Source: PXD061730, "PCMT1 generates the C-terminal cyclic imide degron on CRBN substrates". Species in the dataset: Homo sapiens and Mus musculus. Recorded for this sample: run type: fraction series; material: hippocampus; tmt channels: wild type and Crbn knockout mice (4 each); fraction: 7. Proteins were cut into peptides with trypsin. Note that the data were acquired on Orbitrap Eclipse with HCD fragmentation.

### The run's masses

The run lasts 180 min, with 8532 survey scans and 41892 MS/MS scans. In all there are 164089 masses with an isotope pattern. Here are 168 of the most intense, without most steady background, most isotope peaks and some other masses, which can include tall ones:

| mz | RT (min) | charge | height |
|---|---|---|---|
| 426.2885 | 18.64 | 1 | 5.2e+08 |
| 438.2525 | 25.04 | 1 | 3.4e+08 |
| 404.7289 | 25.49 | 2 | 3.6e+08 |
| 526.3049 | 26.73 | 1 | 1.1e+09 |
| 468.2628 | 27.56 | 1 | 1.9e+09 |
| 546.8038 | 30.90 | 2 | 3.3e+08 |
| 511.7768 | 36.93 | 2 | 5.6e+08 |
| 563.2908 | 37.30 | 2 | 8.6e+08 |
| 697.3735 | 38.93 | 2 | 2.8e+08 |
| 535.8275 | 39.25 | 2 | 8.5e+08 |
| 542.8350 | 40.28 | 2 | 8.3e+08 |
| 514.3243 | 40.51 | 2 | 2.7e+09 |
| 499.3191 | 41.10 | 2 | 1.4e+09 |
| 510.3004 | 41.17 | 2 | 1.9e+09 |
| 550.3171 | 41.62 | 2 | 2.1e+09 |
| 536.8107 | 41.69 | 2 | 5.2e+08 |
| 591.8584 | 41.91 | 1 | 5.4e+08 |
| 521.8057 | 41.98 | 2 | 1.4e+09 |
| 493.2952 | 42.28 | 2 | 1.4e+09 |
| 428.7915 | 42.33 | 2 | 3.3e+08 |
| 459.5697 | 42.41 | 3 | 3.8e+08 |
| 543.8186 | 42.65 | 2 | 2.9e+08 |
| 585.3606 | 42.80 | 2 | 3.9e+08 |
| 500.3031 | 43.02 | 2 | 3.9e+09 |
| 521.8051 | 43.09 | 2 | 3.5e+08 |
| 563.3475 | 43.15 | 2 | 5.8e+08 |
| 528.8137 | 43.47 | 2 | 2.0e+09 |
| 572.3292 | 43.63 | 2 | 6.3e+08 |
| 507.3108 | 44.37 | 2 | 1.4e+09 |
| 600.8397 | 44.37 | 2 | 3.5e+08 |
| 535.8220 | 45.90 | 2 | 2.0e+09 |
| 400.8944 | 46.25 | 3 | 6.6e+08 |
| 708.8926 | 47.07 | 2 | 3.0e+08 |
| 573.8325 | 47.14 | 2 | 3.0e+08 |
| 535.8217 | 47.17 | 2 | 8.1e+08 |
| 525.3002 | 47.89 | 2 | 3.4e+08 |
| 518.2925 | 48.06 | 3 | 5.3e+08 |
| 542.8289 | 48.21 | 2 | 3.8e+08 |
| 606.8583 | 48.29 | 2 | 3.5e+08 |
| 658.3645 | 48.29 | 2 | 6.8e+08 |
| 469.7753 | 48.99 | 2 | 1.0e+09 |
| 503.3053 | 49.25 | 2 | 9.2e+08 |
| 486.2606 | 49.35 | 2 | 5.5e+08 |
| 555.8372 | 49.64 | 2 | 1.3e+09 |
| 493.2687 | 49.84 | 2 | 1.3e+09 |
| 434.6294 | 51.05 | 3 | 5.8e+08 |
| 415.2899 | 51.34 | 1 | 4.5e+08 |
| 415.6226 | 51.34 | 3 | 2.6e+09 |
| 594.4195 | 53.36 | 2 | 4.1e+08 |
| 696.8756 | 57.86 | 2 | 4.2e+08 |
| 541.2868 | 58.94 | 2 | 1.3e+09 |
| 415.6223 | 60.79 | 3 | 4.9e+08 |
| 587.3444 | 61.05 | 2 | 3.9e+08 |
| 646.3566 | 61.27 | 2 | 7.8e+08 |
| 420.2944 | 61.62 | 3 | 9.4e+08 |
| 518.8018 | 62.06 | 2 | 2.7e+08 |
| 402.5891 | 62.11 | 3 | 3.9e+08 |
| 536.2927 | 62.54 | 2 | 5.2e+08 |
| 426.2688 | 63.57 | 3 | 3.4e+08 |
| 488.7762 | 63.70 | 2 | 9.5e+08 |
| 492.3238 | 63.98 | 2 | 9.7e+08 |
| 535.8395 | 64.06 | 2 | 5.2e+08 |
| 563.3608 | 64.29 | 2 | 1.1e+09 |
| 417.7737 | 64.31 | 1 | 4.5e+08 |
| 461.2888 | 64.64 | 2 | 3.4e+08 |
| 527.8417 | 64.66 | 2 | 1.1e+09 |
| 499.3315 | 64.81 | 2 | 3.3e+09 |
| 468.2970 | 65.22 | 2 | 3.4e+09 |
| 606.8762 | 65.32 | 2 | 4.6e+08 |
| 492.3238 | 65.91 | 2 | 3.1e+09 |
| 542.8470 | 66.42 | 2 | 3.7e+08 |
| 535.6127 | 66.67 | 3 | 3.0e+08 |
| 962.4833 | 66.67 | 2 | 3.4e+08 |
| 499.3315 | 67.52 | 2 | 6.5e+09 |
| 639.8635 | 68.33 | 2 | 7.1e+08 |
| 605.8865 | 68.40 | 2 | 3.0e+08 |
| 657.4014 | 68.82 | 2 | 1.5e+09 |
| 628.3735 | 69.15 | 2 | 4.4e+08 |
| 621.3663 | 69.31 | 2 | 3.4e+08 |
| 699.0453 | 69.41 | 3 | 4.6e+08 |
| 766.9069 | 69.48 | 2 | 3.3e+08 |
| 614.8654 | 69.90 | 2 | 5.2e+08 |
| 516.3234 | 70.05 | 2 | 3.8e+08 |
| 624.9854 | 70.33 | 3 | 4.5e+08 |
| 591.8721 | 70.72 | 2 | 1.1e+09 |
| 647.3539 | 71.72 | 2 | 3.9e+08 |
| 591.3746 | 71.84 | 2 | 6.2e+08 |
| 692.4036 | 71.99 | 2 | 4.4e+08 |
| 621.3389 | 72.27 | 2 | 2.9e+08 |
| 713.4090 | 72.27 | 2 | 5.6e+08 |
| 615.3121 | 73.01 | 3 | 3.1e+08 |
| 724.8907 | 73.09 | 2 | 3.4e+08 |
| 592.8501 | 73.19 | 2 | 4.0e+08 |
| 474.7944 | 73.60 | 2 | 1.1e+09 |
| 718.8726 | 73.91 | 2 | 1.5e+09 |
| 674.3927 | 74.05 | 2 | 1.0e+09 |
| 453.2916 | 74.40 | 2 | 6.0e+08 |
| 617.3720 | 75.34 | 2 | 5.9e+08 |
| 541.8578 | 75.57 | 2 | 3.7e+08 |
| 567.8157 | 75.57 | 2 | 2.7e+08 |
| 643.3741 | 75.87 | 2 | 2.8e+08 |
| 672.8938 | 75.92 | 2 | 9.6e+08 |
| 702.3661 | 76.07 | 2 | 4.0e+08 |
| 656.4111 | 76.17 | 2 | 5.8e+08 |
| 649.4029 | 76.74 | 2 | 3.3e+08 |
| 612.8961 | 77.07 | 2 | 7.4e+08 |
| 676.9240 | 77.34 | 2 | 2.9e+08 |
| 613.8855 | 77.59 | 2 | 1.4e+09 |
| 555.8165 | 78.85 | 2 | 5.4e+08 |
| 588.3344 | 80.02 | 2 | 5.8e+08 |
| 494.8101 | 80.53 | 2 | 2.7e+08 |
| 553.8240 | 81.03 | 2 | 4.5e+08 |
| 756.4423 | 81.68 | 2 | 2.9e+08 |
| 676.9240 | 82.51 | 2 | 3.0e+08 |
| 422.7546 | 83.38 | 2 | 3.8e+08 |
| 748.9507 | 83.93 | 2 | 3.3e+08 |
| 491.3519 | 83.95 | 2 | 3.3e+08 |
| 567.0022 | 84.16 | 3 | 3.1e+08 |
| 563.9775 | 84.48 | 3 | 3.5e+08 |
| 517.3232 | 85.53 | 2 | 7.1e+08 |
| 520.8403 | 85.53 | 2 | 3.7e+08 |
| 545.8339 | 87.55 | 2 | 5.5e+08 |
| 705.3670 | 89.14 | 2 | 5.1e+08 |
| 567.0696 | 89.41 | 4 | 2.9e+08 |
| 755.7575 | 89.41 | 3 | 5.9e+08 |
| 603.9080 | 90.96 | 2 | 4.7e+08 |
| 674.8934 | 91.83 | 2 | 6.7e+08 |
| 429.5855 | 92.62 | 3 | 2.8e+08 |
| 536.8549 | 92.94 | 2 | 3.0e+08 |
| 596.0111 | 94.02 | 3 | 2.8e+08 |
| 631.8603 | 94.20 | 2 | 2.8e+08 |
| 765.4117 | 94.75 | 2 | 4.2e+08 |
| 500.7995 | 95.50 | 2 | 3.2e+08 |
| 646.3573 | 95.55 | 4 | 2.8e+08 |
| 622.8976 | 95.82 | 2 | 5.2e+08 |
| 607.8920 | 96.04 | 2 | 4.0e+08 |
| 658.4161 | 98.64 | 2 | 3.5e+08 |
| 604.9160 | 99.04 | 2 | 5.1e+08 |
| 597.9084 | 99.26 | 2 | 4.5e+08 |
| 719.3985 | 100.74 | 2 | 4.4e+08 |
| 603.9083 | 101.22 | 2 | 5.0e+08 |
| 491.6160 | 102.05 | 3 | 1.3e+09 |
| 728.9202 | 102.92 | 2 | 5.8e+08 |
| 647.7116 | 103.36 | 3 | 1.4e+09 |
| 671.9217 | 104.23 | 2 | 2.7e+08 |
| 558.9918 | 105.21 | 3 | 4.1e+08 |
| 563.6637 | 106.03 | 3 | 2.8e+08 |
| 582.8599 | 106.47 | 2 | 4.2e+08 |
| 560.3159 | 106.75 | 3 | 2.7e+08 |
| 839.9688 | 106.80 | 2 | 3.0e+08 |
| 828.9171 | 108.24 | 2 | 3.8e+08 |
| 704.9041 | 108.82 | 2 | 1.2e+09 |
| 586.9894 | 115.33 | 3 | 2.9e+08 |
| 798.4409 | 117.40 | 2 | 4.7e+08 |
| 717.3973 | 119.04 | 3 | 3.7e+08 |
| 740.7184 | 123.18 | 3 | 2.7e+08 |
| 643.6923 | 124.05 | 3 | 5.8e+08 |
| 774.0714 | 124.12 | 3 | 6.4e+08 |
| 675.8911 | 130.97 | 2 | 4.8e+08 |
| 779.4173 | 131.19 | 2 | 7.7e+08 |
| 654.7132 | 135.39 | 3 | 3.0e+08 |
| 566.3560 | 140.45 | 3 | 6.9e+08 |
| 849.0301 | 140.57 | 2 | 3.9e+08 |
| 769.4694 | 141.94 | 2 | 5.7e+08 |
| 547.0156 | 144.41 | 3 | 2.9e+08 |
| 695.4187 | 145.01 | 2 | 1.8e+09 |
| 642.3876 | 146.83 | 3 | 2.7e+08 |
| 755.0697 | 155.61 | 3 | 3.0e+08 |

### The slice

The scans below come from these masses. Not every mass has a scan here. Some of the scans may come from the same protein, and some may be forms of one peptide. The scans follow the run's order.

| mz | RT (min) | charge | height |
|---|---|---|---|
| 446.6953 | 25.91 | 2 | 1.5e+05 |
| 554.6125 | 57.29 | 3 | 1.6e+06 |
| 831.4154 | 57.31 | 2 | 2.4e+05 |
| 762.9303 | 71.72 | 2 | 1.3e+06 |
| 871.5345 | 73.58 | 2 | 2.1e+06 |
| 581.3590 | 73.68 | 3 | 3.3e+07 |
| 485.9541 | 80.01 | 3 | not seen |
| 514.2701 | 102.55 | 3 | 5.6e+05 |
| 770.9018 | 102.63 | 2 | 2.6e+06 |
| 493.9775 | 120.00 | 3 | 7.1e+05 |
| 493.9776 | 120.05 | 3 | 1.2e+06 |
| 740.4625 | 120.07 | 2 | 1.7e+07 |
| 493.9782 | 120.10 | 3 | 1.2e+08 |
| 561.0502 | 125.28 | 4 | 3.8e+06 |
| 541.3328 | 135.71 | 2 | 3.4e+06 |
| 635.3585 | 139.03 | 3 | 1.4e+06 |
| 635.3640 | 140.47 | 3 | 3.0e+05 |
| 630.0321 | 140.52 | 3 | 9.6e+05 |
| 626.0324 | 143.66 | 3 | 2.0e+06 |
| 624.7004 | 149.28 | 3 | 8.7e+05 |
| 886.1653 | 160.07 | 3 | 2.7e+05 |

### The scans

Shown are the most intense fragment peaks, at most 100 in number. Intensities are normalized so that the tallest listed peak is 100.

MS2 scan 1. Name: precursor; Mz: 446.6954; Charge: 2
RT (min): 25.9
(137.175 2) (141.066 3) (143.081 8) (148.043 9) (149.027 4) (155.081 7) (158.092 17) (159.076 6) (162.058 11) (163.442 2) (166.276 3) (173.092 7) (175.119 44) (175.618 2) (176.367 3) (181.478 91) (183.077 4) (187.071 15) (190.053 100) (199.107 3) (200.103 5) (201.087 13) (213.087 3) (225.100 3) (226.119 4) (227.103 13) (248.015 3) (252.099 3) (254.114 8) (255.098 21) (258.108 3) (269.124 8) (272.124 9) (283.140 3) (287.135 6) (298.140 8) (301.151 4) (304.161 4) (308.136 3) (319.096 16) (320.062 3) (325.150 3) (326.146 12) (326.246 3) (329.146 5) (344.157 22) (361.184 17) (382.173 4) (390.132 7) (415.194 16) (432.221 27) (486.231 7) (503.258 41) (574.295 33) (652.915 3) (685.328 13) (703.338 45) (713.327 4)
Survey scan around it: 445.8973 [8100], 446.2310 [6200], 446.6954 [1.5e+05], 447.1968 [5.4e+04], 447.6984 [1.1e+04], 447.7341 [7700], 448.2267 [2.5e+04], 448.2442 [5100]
Peptide call: (+42.01)-M(+15.99)EAAAGER (confidence 99%)
Source protein: Cytosolic Fe-S cluster assembly factor NUBP2 (Nubp2, Q9R061)
Peak identities: 175.119 -> y1, 304.161 -> y2, 361.184 -> y3, 432.221 -> y4, 503.258 -> y5, 574.295 -> y6, 703.338 -> y7, 190.053 -> b1, 319.096 -> b2, 390.132 -> b3, 158.092 -> y1-17, 287.135 -> y2-17, 344.157 -> y3-17, 415.194 -> y4-17, 486.231 -> y5-17, 685.328 -> y7-18, 255.098 -> b2-64, 162.058 -> a1, 143.081 -> AA internal, 159.076 -> GE-28 internal, 173.092 -> EA-28 internal, 183.077 -> EA-18 internal, 187.071 -> GE internal, 200.103 -> AAG internal, 201.087 -> EA internal, 254.114 -> EAA-18 internal, 258.108 -> AGE internal, 272.124 -> EAA internal, 329.146 -> AAGE internal

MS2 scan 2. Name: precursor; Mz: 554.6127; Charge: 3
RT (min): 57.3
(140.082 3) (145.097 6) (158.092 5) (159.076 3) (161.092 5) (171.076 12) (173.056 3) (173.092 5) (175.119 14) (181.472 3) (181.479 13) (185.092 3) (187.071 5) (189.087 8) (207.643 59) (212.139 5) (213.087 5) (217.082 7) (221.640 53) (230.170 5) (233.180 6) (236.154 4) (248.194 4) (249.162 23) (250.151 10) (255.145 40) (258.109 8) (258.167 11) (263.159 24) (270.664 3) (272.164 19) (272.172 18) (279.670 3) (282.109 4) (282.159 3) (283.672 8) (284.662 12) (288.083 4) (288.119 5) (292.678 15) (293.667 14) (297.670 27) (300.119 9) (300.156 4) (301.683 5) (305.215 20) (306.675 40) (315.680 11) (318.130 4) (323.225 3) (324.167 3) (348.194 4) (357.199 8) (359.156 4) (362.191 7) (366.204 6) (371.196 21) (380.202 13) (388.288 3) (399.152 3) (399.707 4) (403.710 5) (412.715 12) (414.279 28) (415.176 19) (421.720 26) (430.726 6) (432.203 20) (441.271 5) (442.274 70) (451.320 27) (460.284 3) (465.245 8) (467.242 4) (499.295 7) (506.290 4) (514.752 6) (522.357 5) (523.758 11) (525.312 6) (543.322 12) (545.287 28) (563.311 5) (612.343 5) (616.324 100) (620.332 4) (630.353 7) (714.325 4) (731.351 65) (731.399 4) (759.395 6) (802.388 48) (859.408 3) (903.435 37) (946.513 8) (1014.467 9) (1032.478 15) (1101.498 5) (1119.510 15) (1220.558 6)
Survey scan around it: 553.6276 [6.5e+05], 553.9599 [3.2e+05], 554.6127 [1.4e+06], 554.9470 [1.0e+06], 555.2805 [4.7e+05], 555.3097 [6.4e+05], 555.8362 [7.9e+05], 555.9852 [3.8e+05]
Peptide call: (+304.21)-HTSETADALC(+57.02)PR (confidence 99%)
Source protein: Isoleucine--tRNA ligase, mitochondrial (Iars2, Q8BIJ6)
Peak identities: 175.119 -> y1, 272.172 -> y2, 432.203 -> y3, 545.287 -> y4, 616.324 -> y5, 731.351 -> y6, 802.388 -> y7, 903.435 -> y8, 1032.478 -> y9, 1119.510 -> y10, 1220.558 -> y11, 442.274 -> b1, 221.640 -> b1^2+, 543.322 -> b2, 272.164 -> b2^2+, 630.353 -> b3, 315.680 -> b3^2+, 759.395 -> b4, 380.202 -> b4^2+, 430.726 -> b5^2+, 523.758 -> b7^2+, 158.092 -> y1-17, 255.145 -> y2-17, 415.176 -> y3-17, 300.156 -> y5-17^2+, 714.325 -> y6-17, 1014.467 -> y9-18, 1101.498 -> y10-18, 525.312 -> b2-18, 263.159 -> b2-18^2+, 612.343 -> b3-18, 306.675 -> b3-18^2+, 371.196 -> b4-18^2+, 421.720 -> b5-18^2+, 514.752 -> b7-18^2+, 414.279 -> a1, 731.399 -> a4, 145.097 -> TA-28 internal, 159.076 -> AD-28 internal, 161.092 -> TS-28 internal, 171.076 -> TS-18 internal, 173.092 -> TA internal, 187.071 -> AD internal, 189.087 -> TS internal, 217.082 -> SE internal, 258.109 -> ADA internal, 288.119 -> TAD internal, 300.119 -> TSE-18 internal, 318.130 -> TSE internal, 359.156 -> TADA internal, 305.215 -> whole tag

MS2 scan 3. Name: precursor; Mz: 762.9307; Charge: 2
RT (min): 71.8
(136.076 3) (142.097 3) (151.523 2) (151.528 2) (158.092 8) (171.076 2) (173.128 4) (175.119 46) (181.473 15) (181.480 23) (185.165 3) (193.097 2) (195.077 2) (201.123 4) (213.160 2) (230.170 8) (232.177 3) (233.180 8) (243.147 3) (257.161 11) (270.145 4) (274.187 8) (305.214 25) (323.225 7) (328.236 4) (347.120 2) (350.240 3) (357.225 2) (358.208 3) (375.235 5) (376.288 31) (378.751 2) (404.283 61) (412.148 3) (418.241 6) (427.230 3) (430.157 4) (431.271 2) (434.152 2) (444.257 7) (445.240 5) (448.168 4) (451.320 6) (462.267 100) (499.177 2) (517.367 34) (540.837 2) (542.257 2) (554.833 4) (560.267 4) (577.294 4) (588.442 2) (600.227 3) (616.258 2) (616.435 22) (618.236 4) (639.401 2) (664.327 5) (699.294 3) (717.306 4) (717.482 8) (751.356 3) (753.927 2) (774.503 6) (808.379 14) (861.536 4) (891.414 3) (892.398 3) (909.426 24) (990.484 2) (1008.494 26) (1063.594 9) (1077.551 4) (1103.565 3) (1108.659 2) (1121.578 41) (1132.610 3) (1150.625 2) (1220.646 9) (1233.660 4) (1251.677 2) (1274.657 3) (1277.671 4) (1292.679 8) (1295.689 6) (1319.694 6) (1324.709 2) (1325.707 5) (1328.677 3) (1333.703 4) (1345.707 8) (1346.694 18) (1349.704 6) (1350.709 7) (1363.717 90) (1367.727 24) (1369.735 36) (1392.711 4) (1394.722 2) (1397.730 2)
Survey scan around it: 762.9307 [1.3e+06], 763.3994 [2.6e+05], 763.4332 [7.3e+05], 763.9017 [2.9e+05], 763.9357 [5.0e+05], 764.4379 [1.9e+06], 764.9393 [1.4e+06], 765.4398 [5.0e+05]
Peptide call: (+304.21)-VIVTGSSDSTVR (confidence 99%)
Source protein: F-box/WD repeat-containing protein 11 (Fbxw11, Q5SRY7)
Peak identities: 175.119 -> y1, 274.187 -> y2, 375.235 -> y3, 462.267 -> y4, 577.294 -> y5, 664.327 -> y6, 751.356 -> y7, 808.379 -> y8, 909.426 -> y9, 1008.494 -> y10, 1121.578 -> y11, 404.283 -> b1, 517.367 -> b2, 616.435 -> b3, 717.482 -> b4, 774.503 -> b5, 861.536 -> b6, 1063.594 -> b8, 1150.625 -> b9, 1251.677 -> b10, 158.092 -> y1-17, 257.161 -> y2-17, 357.225 -> y3-18, 358.208 -> y3-17, 444.257 -> y4-18, 445.240 -> y4-17, 560.267 -> y5-17, 891.414 -> y9-18, 892.398 -> y9-17, 990.484 -> y10-18, 1103.565 -> y11-18, 1132.610 -> b9-18, 1233.660 -> b10-18, 376.288 -> a1, 588.442 -> a3, 753.927 -> prec-18^2+, 173.128 -> VT-28 internal, 185.165 -> IV-28 internal, 201.123 -> VT internal, 213.160 -> IV internal, 347.120 -> GSSD internal, 305.214 -> whole tag

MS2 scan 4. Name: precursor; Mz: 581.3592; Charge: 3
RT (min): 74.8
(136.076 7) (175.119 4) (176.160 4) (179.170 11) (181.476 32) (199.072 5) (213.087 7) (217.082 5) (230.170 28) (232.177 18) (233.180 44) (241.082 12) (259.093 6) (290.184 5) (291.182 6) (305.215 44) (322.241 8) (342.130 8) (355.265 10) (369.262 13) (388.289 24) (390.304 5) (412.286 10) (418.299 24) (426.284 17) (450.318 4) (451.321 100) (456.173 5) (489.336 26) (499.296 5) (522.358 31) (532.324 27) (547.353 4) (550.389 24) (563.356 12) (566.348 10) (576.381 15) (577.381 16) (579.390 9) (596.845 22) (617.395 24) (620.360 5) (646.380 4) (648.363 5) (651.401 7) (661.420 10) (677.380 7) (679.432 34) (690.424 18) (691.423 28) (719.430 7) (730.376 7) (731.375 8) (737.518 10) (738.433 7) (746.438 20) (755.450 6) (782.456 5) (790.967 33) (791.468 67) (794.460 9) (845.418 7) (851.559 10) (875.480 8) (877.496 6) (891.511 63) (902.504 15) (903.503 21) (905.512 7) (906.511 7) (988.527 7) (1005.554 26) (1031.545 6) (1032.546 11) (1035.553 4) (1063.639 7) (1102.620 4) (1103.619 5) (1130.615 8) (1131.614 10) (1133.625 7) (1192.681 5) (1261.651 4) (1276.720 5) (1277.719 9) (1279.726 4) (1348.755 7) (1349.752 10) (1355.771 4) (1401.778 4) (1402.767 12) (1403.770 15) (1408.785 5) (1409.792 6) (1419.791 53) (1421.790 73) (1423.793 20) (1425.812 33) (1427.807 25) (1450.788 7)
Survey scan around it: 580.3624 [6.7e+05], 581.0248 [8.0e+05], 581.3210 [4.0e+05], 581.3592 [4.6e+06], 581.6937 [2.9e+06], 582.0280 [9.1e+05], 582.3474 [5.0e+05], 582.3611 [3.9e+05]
Peptide call: (+304.21)-K(+304.21)NPDEVK(+304.21) (confidence 99%)
Source protein: Parvalbumin alpha (Pvalb, P32848)
Peak identities: 451.321 -> y1, 550.389 -> y2, 679.432 -> y3, 794.460 -> y4, 891.511 -> y5, 1005.554 -> y6, 737.518 -> b1, 369.262 -> b1^2+, 851.559 -> b2, 426.284 -> b2^2+, 1063.639 -> b4, 532.324 -> b4^2+, 1192.681 -> b5, 596.845 -> b5^2+, 646.380 -> b6^2+, 661.420 -> y3-18, 988.527 -> y6-17, 342.130 -> PDE internal, 456.173 -> NPDE internal, 305.215 -> whole tag

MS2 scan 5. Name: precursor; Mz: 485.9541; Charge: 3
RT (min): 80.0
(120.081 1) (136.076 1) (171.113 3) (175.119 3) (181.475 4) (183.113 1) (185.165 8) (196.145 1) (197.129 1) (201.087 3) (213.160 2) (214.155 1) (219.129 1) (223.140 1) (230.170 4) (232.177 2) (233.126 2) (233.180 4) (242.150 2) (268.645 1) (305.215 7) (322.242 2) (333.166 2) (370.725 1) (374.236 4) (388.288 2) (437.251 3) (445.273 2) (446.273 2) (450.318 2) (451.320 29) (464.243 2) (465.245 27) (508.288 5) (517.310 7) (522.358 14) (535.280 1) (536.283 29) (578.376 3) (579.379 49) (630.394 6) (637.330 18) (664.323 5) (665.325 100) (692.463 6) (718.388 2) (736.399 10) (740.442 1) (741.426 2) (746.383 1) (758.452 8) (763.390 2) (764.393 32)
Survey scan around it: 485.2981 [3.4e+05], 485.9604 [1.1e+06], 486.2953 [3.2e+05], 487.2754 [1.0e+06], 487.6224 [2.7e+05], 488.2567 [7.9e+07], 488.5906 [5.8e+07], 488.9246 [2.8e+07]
Peptide call: (+304.21)-C(+57.02)AEVIGAK(+304.21) (confidence 99%)
Source protein: Isoleucine--tRNA ligase, mitochondrial (Iars2, Q8BIJ6)
Peak identities: 451.320 -> y1, 522.358 -> y2, 579.379 -> y3, 692.463 -> y4, 465.245 -> b1, 536.283 -> b2, 665.325 -> b3, 764.393 -> b4, 746.383 -> b4-18, 437.251 -> a1, 508.288 -> a2, 637.330 -> a3, 736.399 -> a4, 171.113 -> IG internal, 185.165 -> VI-28 internal, 201.087 -> AE internal, 213.160 -> VI internal, 242.150 -> IGA internal, 305.215 -> whole tag

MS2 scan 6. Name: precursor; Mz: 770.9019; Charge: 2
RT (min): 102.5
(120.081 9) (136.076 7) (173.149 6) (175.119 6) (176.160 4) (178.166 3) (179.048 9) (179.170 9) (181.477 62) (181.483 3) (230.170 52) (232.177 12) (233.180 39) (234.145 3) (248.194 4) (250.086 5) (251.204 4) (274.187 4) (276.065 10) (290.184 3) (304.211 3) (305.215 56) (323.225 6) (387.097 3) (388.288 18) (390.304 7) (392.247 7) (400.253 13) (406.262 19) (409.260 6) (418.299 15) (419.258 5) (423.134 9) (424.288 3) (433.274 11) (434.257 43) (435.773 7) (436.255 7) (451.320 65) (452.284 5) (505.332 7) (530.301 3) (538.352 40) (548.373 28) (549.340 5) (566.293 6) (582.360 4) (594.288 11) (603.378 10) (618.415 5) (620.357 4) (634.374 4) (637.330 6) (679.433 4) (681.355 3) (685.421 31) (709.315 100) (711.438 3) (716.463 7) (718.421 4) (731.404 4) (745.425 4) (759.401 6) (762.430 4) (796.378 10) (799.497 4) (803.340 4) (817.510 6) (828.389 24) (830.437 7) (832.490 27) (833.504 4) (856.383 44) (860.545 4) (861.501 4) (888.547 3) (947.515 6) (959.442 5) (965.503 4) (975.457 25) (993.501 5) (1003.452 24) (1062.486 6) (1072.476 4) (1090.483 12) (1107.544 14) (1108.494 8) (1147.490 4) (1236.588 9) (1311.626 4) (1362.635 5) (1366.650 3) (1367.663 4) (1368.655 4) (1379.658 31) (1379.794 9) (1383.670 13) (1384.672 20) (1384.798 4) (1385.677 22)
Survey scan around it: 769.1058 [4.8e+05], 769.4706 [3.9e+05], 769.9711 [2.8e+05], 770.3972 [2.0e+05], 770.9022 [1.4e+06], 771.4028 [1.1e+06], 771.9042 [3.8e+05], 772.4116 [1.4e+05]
Peptide call: (+304.21)-EC(+57.02)DFFSK(+304.21) (confidence 99%)
Source protein: Bridge-like lipid transfer protein family member 3B (Bltp3b, A2RSJ4)
Peak identities: 451.320 -> y1, 538.352 -> y2, 685.421 -> y3, 832.490 -> y4, 947.515 -> y5, 1107.544 -> y6, 434.257 -> b1, 594.288 -> b2, 709.315 -> b3, 856.383 -> b4, 1003.452 -> b5, 1090.483 -> b6, 1072.476 -> b6-18, 406.262 -> a1, 566.293 -> a2, 828.389 -> a4, 975.457 -> a5, 1062.486 -> a6, 423.134 -> C(+57.02)DF internal, 120.081 -> imm. F, 305.215 -> whole tag
Apparently also in the isolation window: (+304.21)-LSEAGVLDK(+304.21) [z=2] - 505.332 -> b2, 634.374 -> b3, 679.433 -> y3, 762.430 -> b5, 861.501 -> b6

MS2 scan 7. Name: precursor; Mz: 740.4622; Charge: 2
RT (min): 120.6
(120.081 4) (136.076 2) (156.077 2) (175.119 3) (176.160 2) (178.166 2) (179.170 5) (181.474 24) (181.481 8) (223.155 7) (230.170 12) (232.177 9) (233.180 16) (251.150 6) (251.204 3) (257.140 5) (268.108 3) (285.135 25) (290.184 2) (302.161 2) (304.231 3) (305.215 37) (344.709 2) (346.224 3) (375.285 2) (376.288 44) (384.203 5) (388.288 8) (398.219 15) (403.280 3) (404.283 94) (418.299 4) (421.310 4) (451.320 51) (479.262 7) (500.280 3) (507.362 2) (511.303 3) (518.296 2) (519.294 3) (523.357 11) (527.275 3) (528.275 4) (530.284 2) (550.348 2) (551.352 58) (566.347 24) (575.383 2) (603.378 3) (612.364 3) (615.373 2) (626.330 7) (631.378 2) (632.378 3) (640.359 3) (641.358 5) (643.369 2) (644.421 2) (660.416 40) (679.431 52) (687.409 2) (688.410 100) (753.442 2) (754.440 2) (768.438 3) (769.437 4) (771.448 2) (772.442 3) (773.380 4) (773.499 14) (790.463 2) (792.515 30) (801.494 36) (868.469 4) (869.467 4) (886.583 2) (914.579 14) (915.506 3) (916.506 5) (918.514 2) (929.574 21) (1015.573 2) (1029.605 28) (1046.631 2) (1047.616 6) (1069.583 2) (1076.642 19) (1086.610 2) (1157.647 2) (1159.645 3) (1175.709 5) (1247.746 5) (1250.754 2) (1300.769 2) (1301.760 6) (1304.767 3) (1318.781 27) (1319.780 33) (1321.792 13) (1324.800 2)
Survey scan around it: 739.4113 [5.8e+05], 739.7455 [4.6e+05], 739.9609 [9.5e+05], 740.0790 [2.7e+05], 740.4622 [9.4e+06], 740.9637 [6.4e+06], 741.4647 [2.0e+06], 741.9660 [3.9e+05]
Peptide call: (+304.21)-VFHILDK(+304.21) (confidence 99%)
Source protein: Parvalbumin alpha (Pvalb, P32848)
Peak identities: 451.320 -> y1, 566.347 -> y2, 679.431 -> y3, 792.515 -> y4, 929.574 -> y5, 1076.642 -> y6, 404.283 -> b1, 551.352 -> b2, 688.410 -> b3, 801.494 -> b4, 914.579 -> b5, 1029.605 -> b6, 376.288 -> a1, 523.357 -> a2, 660.416 -> a3, 773.499 -> a4, 886.583 -> a5, 223.155 -> HI-28 internal, 251.150 -> HI internal, 257.140 -> FH-28 internal, 285.135 -> FH internal, 398.219 -> FHI internal, 479.262 -> HILD internal, 511.303 -> FHIL internal, 120.081 -> imm. F, 305.215 -> whole tag

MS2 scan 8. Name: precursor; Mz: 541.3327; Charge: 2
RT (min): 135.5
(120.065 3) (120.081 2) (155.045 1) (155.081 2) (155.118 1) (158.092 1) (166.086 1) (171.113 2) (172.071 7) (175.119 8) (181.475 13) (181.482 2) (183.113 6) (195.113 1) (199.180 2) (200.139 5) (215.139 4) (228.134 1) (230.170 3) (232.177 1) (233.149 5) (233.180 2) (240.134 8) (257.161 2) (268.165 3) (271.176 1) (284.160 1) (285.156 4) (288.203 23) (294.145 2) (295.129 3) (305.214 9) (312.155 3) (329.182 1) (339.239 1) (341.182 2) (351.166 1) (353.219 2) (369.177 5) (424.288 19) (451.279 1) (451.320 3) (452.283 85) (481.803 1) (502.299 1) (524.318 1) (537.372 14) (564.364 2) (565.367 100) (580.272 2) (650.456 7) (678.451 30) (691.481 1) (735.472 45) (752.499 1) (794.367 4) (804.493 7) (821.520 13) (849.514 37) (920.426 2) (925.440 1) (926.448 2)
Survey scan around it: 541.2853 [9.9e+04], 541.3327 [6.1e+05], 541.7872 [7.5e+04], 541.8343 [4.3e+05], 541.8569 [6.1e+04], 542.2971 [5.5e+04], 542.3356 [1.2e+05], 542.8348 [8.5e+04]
Peptide call: (+304.21)-FLLGNLT (confidence 90%); or (+304.21)-FILGNLT (confidence 5%)
Source protein: Isoleucine--tRNA ligase, mitochondrial (Iars2, Q8BIJ6) (or a close relative)
Peak identities (top candidate): 120.065 -> y1, 233.149 -> y2, 452.283 -> b1, 565.367 -> b2, 678.451 -> b3, 735.472 -> b4, 849.514 -> b5, 215.139 -> y2-18, 329.182 -> y3-18, 424.288 -> a1, 537.372 -> a2, 650.456 -> a3, 821.520 -> a5, 171.113 -> LG internal, 172.071 -> GN internal, 200.139 -> NL-28 internal, 228.134 -> NL internal, 285.156 -> LGN internal, 120.081 -> imm. F, 305.214 -> whole tag

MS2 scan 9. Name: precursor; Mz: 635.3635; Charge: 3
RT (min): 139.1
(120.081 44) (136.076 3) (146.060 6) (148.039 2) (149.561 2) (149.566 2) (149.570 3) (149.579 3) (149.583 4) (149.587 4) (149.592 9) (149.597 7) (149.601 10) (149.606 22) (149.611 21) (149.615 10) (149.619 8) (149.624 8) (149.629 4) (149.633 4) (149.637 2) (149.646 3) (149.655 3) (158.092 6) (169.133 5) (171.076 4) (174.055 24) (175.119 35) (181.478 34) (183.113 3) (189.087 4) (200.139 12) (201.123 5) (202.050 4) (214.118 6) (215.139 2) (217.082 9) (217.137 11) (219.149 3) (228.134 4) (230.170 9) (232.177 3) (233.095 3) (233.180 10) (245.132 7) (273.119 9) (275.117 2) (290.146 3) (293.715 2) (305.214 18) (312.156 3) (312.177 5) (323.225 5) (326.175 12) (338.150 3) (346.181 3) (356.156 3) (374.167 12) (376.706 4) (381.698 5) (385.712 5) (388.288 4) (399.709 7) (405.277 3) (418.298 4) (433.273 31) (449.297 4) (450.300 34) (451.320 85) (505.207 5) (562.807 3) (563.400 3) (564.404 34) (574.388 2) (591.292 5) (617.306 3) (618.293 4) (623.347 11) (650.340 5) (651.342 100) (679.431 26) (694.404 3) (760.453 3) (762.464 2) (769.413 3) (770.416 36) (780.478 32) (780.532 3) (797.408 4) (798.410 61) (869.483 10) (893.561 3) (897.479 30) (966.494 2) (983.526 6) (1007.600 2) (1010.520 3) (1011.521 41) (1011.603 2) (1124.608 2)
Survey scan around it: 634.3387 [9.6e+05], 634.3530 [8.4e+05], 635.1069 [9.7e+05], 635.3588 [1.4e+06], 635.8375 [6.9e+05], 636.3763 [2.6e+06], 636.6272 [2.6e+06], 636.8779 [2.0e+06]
Peptide call: (+304.21)-QW(+31.99)FVNITDIK(+304.21) (confidence 90%)
Source protein: Isoleucine--tRNA ligase, mitochondrial (Iars2, Q8BIJ6)
Peak identities: 451.320 -> y1, 564.404 -> y2, 679.431 -> y3, 780.478 -> y4, 893.561 -> y5, 1007.600 -> y6, 433.273 -> b1, 651.342 -> b2, 798.410 -> b3, 897.479 -> b4, 1011.521 -> b5, 1124.608 -> b6, 762.464 -> y4-18, 405.277 -> a1, 623.347 -> a2, 770.416 -> a3, 869.483 -> a4, 983.526 -> a5, 189.087 -> TD-28 internal, 200.139 -> NI-28 internal, 214.118 -> VN internal, 215.139 -> IT internal, 217.082 -> TD internal, 228.134 -> NI internal, 120.081 -> imm. F, 305.214 -> whole tag

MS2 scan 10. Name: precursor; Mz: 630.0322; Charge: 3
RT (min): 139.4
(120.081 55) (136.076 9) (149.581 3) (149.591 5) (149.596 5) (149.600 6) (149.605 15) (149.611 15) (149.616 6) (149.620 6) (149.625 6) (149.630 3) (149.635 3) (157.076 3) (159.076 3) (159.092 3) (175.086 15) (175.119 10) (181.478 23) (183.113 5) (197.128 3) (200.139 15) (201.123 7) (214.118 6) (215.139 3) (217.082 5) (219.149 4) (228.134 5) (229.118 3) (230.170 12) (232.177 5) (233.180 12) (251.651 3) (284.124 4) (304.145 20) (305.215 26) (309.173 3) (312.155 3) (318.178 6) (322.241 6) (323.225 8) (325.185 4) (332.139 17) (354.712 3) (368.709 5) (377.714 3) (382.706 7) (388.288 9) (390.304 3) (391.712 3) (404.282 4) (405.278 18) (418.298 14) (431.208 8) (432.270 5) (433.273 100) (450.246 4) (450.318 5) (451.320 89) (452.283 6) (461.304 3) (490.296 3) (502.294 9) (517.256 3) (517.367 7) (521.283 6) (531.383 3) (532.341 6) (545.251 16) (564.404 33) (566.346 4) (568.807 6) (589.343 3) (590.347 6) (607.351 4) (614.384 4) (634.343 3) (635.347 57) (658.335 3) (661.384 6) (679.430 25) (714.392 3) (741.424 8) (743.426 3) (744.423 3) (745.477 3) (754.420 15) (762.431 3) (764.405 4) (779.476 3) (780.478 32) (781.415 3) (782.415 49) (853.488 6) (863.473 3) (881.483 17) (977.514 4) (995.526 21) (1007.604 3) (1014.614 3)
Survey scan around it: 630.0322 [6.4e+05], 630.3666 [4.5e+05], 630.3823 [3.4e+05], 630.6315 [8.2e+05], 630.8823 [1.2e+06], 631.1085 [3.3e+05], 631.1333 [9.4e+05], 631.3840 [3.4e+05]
Relative to scan 9, the neutral mass is about 15.99 Da lighter. Recurring here: that scan's b1, y1, y2, y3, y4 and y6. Shifted by that mass: that scan's b2 to 635.347, b3 to 782.415, b4 to 881.483, b5 to 995.526.
Peptide call: (+304.21)-QW(+15.99)FVNITDIK(+304.21) (confidence 90%)
Source protein: Isoleucine--tRNA ligase, mitochondrial (Iars2, Q8BIJ6)
Peak identities: 451.320 -> y1, 564.404 -> y2, 679.430 -> y3, 780.478 -> y4, 1007.604 -> y6, 433.273 -> b1, 635.347 -> b2, 782.415 -> b3, 881.483 -> b4, 995.526 -> b5, 764.405 -> b3-18, 863.473 -> b4-18, 977.514 -> b5-18, 405.278 -> a1, 607.351 -> a2, 754.420 -> a3, 853.488 -> a4, 197.128 -> IT-18 internal, 200.139 -> NI-28 internal, 201.123 -> DI-28 internal, 214.118 -> VN internal, 215.139 -> IT internal, 217.082 -> TD internal, 228.134 -> NI internal, 229.118 -> DI internal, 120.081 -> imm. F, 159.092 -> imm. W, 305.215 -> whole tag

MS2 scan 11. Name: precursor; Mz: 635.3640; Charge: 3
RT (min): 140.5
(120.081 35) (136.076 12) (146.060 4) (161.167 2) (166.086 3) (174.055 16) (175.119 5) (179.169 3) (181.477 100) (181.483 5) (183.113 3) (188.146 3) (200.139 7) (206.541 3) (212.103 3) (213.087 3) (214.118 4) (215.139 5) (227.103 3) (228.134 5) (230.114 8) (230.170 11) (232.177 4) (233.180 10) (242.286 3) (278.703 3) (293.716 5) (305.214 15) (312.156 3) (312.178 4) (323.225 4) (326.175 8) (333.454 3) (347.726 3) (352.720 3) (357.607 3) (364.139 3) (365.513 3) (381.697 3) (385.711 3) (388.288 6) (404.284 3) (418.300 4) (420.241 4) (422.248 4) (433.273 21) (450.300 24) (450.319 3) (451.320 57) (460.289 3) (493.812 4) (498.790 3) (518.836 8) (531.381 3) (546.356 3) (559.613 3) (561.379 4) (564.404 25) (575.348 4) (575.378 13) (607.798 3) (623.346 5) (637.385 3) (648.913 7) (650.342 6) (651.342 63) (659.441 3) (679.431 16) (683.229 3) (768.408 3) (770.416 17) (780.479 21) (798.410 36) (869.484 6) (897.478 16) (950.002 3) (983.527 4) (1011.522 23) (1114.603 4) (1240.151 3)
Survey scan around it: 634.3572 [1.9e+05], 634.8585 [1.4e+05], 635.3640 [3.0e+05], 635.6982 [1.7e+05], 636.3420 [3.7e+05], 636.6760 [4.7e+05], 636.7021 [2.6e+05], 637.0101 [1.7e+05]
Same precursor as scan 9. The peaks in common include that scan's b2, b3, b4, b5, y1, y2, y3 and y4.
Peptide call: (+304.21)-QW(+31.99)FVNITDIK(+304.21) (confidence 90%)
Source protein: Isoleucine--tRNA ligase, mitochondrial (Iars2, Q8BIJ6)
Peak identities: 451.320 -> y1, 564.404 -> y2, 679.431 -> y3, 780.479 -> y4, 433.273 -> b1, 651.342 -> b2, 798.410 -> b3, 897.478 -> b4, 1011.522 -> b5, 623.346 -> a2, 770.416 -> a3, 869.484 -> a4, 983.527 -> a5, 200.139 -> NI-28 internal, 214.118 -> VN internal, 215.139 -> IT internal, 228.134 -> NI internal, 120.081 -> imm. F, 305.214 -> whole tag

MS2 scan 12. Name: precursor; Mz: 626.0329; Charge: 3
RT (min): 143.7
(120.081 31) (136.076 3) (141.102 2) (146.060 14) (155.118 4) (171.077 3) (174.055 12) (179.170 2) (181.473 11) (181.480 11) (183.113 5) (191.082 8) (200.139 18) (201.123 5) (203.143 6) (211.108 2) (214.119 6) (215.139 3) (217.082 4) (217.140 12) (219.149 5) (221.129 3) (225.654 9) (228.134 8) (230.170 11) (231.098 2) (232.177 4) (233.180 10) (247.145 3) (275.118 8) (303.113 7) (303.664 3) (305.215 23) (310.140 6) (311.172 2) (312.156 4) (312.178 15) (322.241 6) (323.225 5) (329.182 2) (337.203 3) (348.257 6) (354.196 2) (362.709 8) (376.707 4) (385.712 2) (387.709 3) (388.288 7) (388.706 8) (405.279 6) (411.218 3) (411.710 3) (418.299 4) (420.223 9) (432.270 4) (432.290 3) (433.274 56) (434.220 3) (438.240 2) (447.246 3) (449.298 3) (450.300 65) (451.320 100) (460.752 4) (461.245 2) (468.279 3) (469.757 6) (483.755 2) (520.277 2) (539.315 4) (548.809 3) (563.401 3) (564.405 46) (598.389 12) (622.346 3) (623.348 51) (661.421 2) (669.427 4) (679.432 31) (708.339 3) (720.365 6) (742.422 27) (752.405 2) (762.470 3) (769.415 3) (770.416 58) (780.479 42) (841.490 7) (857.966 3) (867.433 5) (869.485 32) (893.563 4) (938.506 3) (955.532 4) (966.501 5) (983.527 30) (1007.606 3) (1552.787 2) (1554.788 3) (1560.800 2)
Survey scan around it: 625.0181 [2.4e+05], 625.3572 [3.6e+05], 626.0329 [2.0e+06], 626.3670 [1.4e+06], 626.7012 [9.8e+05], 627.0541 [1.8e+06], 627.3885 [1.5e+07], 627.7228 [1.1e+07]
Against scan 10, this peptide measures about 12.00 Da lighter. Recurring here: that scan's b1, y1, y2, y3, y4 and y6. Moved by the same mass: that scan's b2 to 623.348, b3 to 770.416, b4 to 869.485, b5 to 983.527.
Peptide call: (+304.21)-QW(+3.99)FVNITDIK(+304.21) (confidence 90%)
Source protein: Isoleucine--tRNA ligase, mitochondrial (Iars2, Q8BIJ6)
Peak identities: 451.320 -> y1, 564.405 -> y2, 679.432 -> y3, 780.479 -> y4, 893.563 -> y5, 1007.606 -> y6, 433.274 -> b1, 623.348 -> b2, 770.416 -> b3, 869.485 -> b4, 983.527 -> b5, 661.421 -> y3-18, 762.470 -> y4-18, 752.405 -> b3-18, 966.501 -> b5-17, 405.279 -> a1, 742.422 -> a3, 841.490 -> a4, 955.532 -> a5, 200.139 -> NI-28 internal, 214.119 -> VN internal, 215.139 -> IT internal, 217.082 -> TD internal, 219.149 -> FV-28 internal, 228.134 -> NI internal, 247.145 -> FV internal, 311.172 -> NIT-18 internal, 329.182 -> NIT internal, 120.081 -> imm. F, 305.215 -> whole tag

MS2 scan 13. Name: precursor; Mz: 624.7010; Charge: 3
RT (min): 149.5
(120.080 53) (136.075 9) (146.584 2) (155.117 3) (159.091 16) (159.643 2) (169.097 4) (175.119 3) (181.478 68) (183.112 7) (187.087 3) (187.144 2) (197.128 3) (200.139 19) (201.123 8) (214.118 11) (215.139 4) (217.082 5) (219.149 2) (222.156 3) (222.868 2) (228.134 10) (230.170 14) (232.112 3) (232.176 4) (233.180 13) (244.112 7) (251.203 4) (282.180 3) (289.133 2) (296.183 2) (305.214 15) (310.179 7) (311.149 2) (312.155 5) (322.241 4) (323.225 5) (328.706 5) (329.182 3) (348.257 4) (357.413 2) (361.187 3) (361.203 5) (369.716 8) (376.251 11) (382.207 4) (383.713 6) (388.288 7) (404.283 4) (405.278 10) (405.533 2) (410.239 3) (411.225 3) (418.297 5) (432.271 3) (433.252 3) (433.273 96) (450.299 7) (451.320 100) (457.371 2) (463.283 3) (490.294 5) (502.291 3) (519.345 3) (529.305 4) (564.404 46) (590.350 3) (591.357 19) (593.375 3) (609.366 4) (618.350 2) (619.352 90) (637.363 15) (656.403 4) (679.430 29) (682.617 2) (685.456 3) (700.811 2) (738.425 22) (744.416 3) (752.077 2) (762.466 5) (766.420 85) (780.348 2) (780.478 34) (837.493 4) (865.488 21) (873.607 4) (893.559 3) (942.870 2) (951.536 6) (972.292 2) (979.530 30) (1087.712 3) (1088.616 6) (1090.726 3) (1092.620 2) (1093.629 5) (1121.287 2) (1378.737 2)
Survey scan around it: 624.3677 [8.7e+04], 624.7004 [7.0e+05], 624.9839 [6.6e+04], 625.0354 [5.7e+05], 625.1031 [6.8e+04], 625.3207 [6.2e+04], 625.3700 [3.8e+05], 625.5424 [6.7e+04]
Against scan 12, the neutral mass is about 4.00 Da lighter. The peaks in common include scan 12's b1, y1, y2, y3, y4 and y5. Shifted by that mass: scan 12's b2 to 619.352, b3 to 766.420, b4 to 865.488, b5 to 979.530.
Peptide call: (+304.21)-QWFVNITDIK(+304.21) (confidence 99%)
Source protein: Isoleucine--tRNA ligase, mitochondrial (Iars2, Q8BIJ6)
Peak identities: 451.320 -> y1, 564.404 -> y2, 679.430 -> y3, 780.478 -> y4, 893.559 -> y5, 433.273 -> b1, 619.352 -> b2, 766.420 -> b3, 865.488 -> b4, 979.530 -> b5, 1092.620 -> b6, 762.466 -> y4-18, 405.278 -> a1, 591.357 -> a2, 738.425 -> a3, 837.493 -> a4, 951.536 -> a5, 187.144 -> IT-28 internal, 197.128 -> IT-18 internal, 200.139 -> NI-28 internal, 214.118 -> VN internal, 215.139 -> IT internal, 217.082 -> TD internal, 228.134 -> NI internal, 329.182 -> NIT internal, 361.187 -> FVN internal, 120.080 -> imm. F, 159.091 -> imm. W, 305.214 -> whole tag

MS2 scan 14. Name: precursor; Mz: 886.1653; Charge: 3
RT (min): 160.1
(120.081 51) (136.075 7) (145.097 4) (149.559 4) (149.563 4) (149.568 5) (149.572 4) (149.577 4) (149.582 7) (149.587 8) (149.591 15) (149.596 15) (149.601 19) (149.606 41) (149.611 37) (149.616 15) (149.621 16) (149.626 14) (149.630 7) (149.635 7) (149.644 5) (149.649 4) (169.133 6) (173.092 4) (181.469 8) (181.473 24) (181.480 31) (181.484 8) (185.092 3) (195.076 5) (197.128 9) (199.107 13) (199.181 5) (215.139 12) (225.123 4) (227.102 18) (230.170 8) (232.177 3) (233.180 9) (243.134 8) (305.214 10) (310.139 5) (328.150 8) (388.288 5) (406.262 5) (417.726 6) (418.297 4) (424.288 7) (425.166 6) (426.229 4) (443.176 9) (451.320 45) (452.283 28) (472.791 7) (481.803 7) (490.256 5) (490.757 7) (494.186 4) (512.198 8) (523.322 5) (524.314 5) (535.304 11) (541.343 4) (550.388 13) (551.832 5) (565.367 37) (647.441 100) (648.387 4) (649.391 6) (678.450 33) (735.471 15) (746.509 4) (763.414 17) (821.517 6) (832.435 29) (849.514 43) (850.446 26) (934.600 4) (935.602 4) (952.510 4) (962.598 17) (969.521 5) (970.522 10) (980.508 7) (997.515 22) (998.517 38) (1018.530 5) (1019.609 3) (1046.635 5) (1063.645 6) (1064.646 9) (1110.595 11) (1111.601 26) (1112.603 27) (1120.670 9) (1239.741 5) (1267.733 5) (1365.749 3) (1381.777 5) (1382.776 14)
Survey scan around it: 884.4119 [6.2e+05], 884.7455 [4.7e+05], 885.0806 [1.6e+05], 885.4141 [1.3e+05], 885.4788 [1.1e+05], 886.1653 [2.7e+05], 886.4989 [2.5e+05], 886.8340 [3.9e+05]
Against scan 8, the neutral mass is about 1574.82 Da heavier. Recurring here: that scan's b1, b2, b3, b4 and b5.
Peptide call: (+304.21)-FLLGNLTGFNPETDSVPVK(+304.21) (confidence 99%)
Source protein: Isoleucine--tRNA ligase, mitochondrial (Iars2, Q8BIJ6)
Peak identities: 451.320 -> y1, 550.388 -> y2, 647.441 -> y3, 746.509 -> y4, 452.283 -> b1, 565.367 -> b2, 678.450 -> b3, 735.471 -> b4, 849.514 -> b5, 962.598 -> b6, 1063.645 -> b7, 1120.670 -> b8, 1267.733 -> b9, 1381.777 -> b10, 952.510 -> y15-18^2+, 424.288 -> a1, 821.517 -> a5, 934.600 -> a6, 1239.741 -> a9, 310.139 -> PET-18 internal, 328.150 -> PET internal, 443.176 -> PETD internal, 120.081 -> imm. F, 305.214 -> whole tag, 935.602 -> a6 M+1

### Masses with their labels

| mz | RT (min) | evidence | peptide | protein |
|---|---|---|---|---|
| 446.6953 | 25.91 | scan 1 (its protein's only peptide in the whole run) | (+42.01)-M(+15.99)EAAAGER | Nubp2 (rests on one peptide) |
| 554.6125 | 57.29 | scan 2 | (+304.21)-HTSETADALC(+57.02)PR | Iars2 |
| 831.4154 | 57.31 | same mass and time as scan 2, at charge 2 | (+304.21)-HTSETADALC(+57.02)PR | Iars2 |
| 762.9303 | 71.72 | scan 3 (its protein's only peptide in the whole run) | (+304.21)-VIVTGSSDSTVR | Fbxw11 (rests on one peptide) |
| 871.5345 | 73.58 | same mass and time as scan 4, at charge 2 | (+304.21)-K(+304.21)NPDEVK(+304.21) | Pvalb |
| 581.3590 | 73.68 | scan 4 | (+304.21)-K(+304.21)NPDEVK(+304.21) | Pvalb |
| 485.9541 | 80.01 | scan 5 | (+304.21)-C(+57.02)AEVIGAK(+304.21) | Iars2 |
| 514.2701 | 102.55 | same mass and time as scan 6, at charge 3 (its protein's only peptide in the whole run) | (+304.21)-EC(+57.02)DFFSK(+304.21) | Bltp3b (rests on one peptide) |
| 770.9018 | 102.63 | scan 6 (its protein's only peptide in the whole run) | (+304.21)-EC(+57.02)DFFSK(+304.21) | Bltp3b (rests on one peptide) |
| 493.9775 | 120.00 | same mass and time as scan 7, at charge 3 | (+304.21)-VFHILDK(+304.21) | Pvalb |
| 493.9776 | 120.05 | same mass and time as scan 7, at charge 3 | (+304.21)-VFHILDK(+304.21) | Pvalb |
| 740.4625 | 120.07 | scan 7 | (+304.21)-VFHILDK(+304.21) | Pvalb |
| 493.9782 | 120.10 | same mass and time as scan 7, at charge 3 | (+304.21)-VFHILDK(+304.21) | Pvalb |
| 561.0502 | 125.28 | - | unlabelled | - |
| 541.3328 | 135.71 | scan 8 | (+304.21)-FLLGNLT | Iars2 (or a close relative) |
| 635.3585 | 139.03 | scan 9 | (+304.21)-QW(+31.99)FVNITDIK(+304.21) | Iars2 |
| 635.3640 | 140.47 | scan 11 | (+304.21)-QW(+31.99)FVNITDIK(+304.21) | Iars2 |
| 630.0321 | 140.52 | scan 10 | (+304.21)-QW(+15.99)FVNITDIK(+304.21) | Iars2 |
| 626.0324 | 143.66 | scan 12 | (+304.21)-QW(+3.99)FVNITDIK(+304.21) | Iars2 |
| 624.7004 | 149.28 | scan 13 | (+304.21)-QWFVNITDIK(+304.21) | Iars2 |
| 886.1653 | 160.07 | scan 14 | (+304.21)-FLLGNLTGFNPETDSVPVK(+304.21) | Iars2 |

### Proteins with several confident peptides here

- Scans 2, 5, 8, 9, 10, 11, 12, 13 and 14: 5 peptides of Isoleucine--tRNA ligase, mitochondrial (Iars2, Q8BIJ6). These scans cover residues 480-489, 732-750 and 993-1012 of its 1012 residues. 1 of the peptides could also come from a close relative.
- Scans 4 and 7: 2 peptides of Parvalbumin alpha (Pvalb, P32848). These scans cover residues 39-45 and 47-53 of its 110 residues.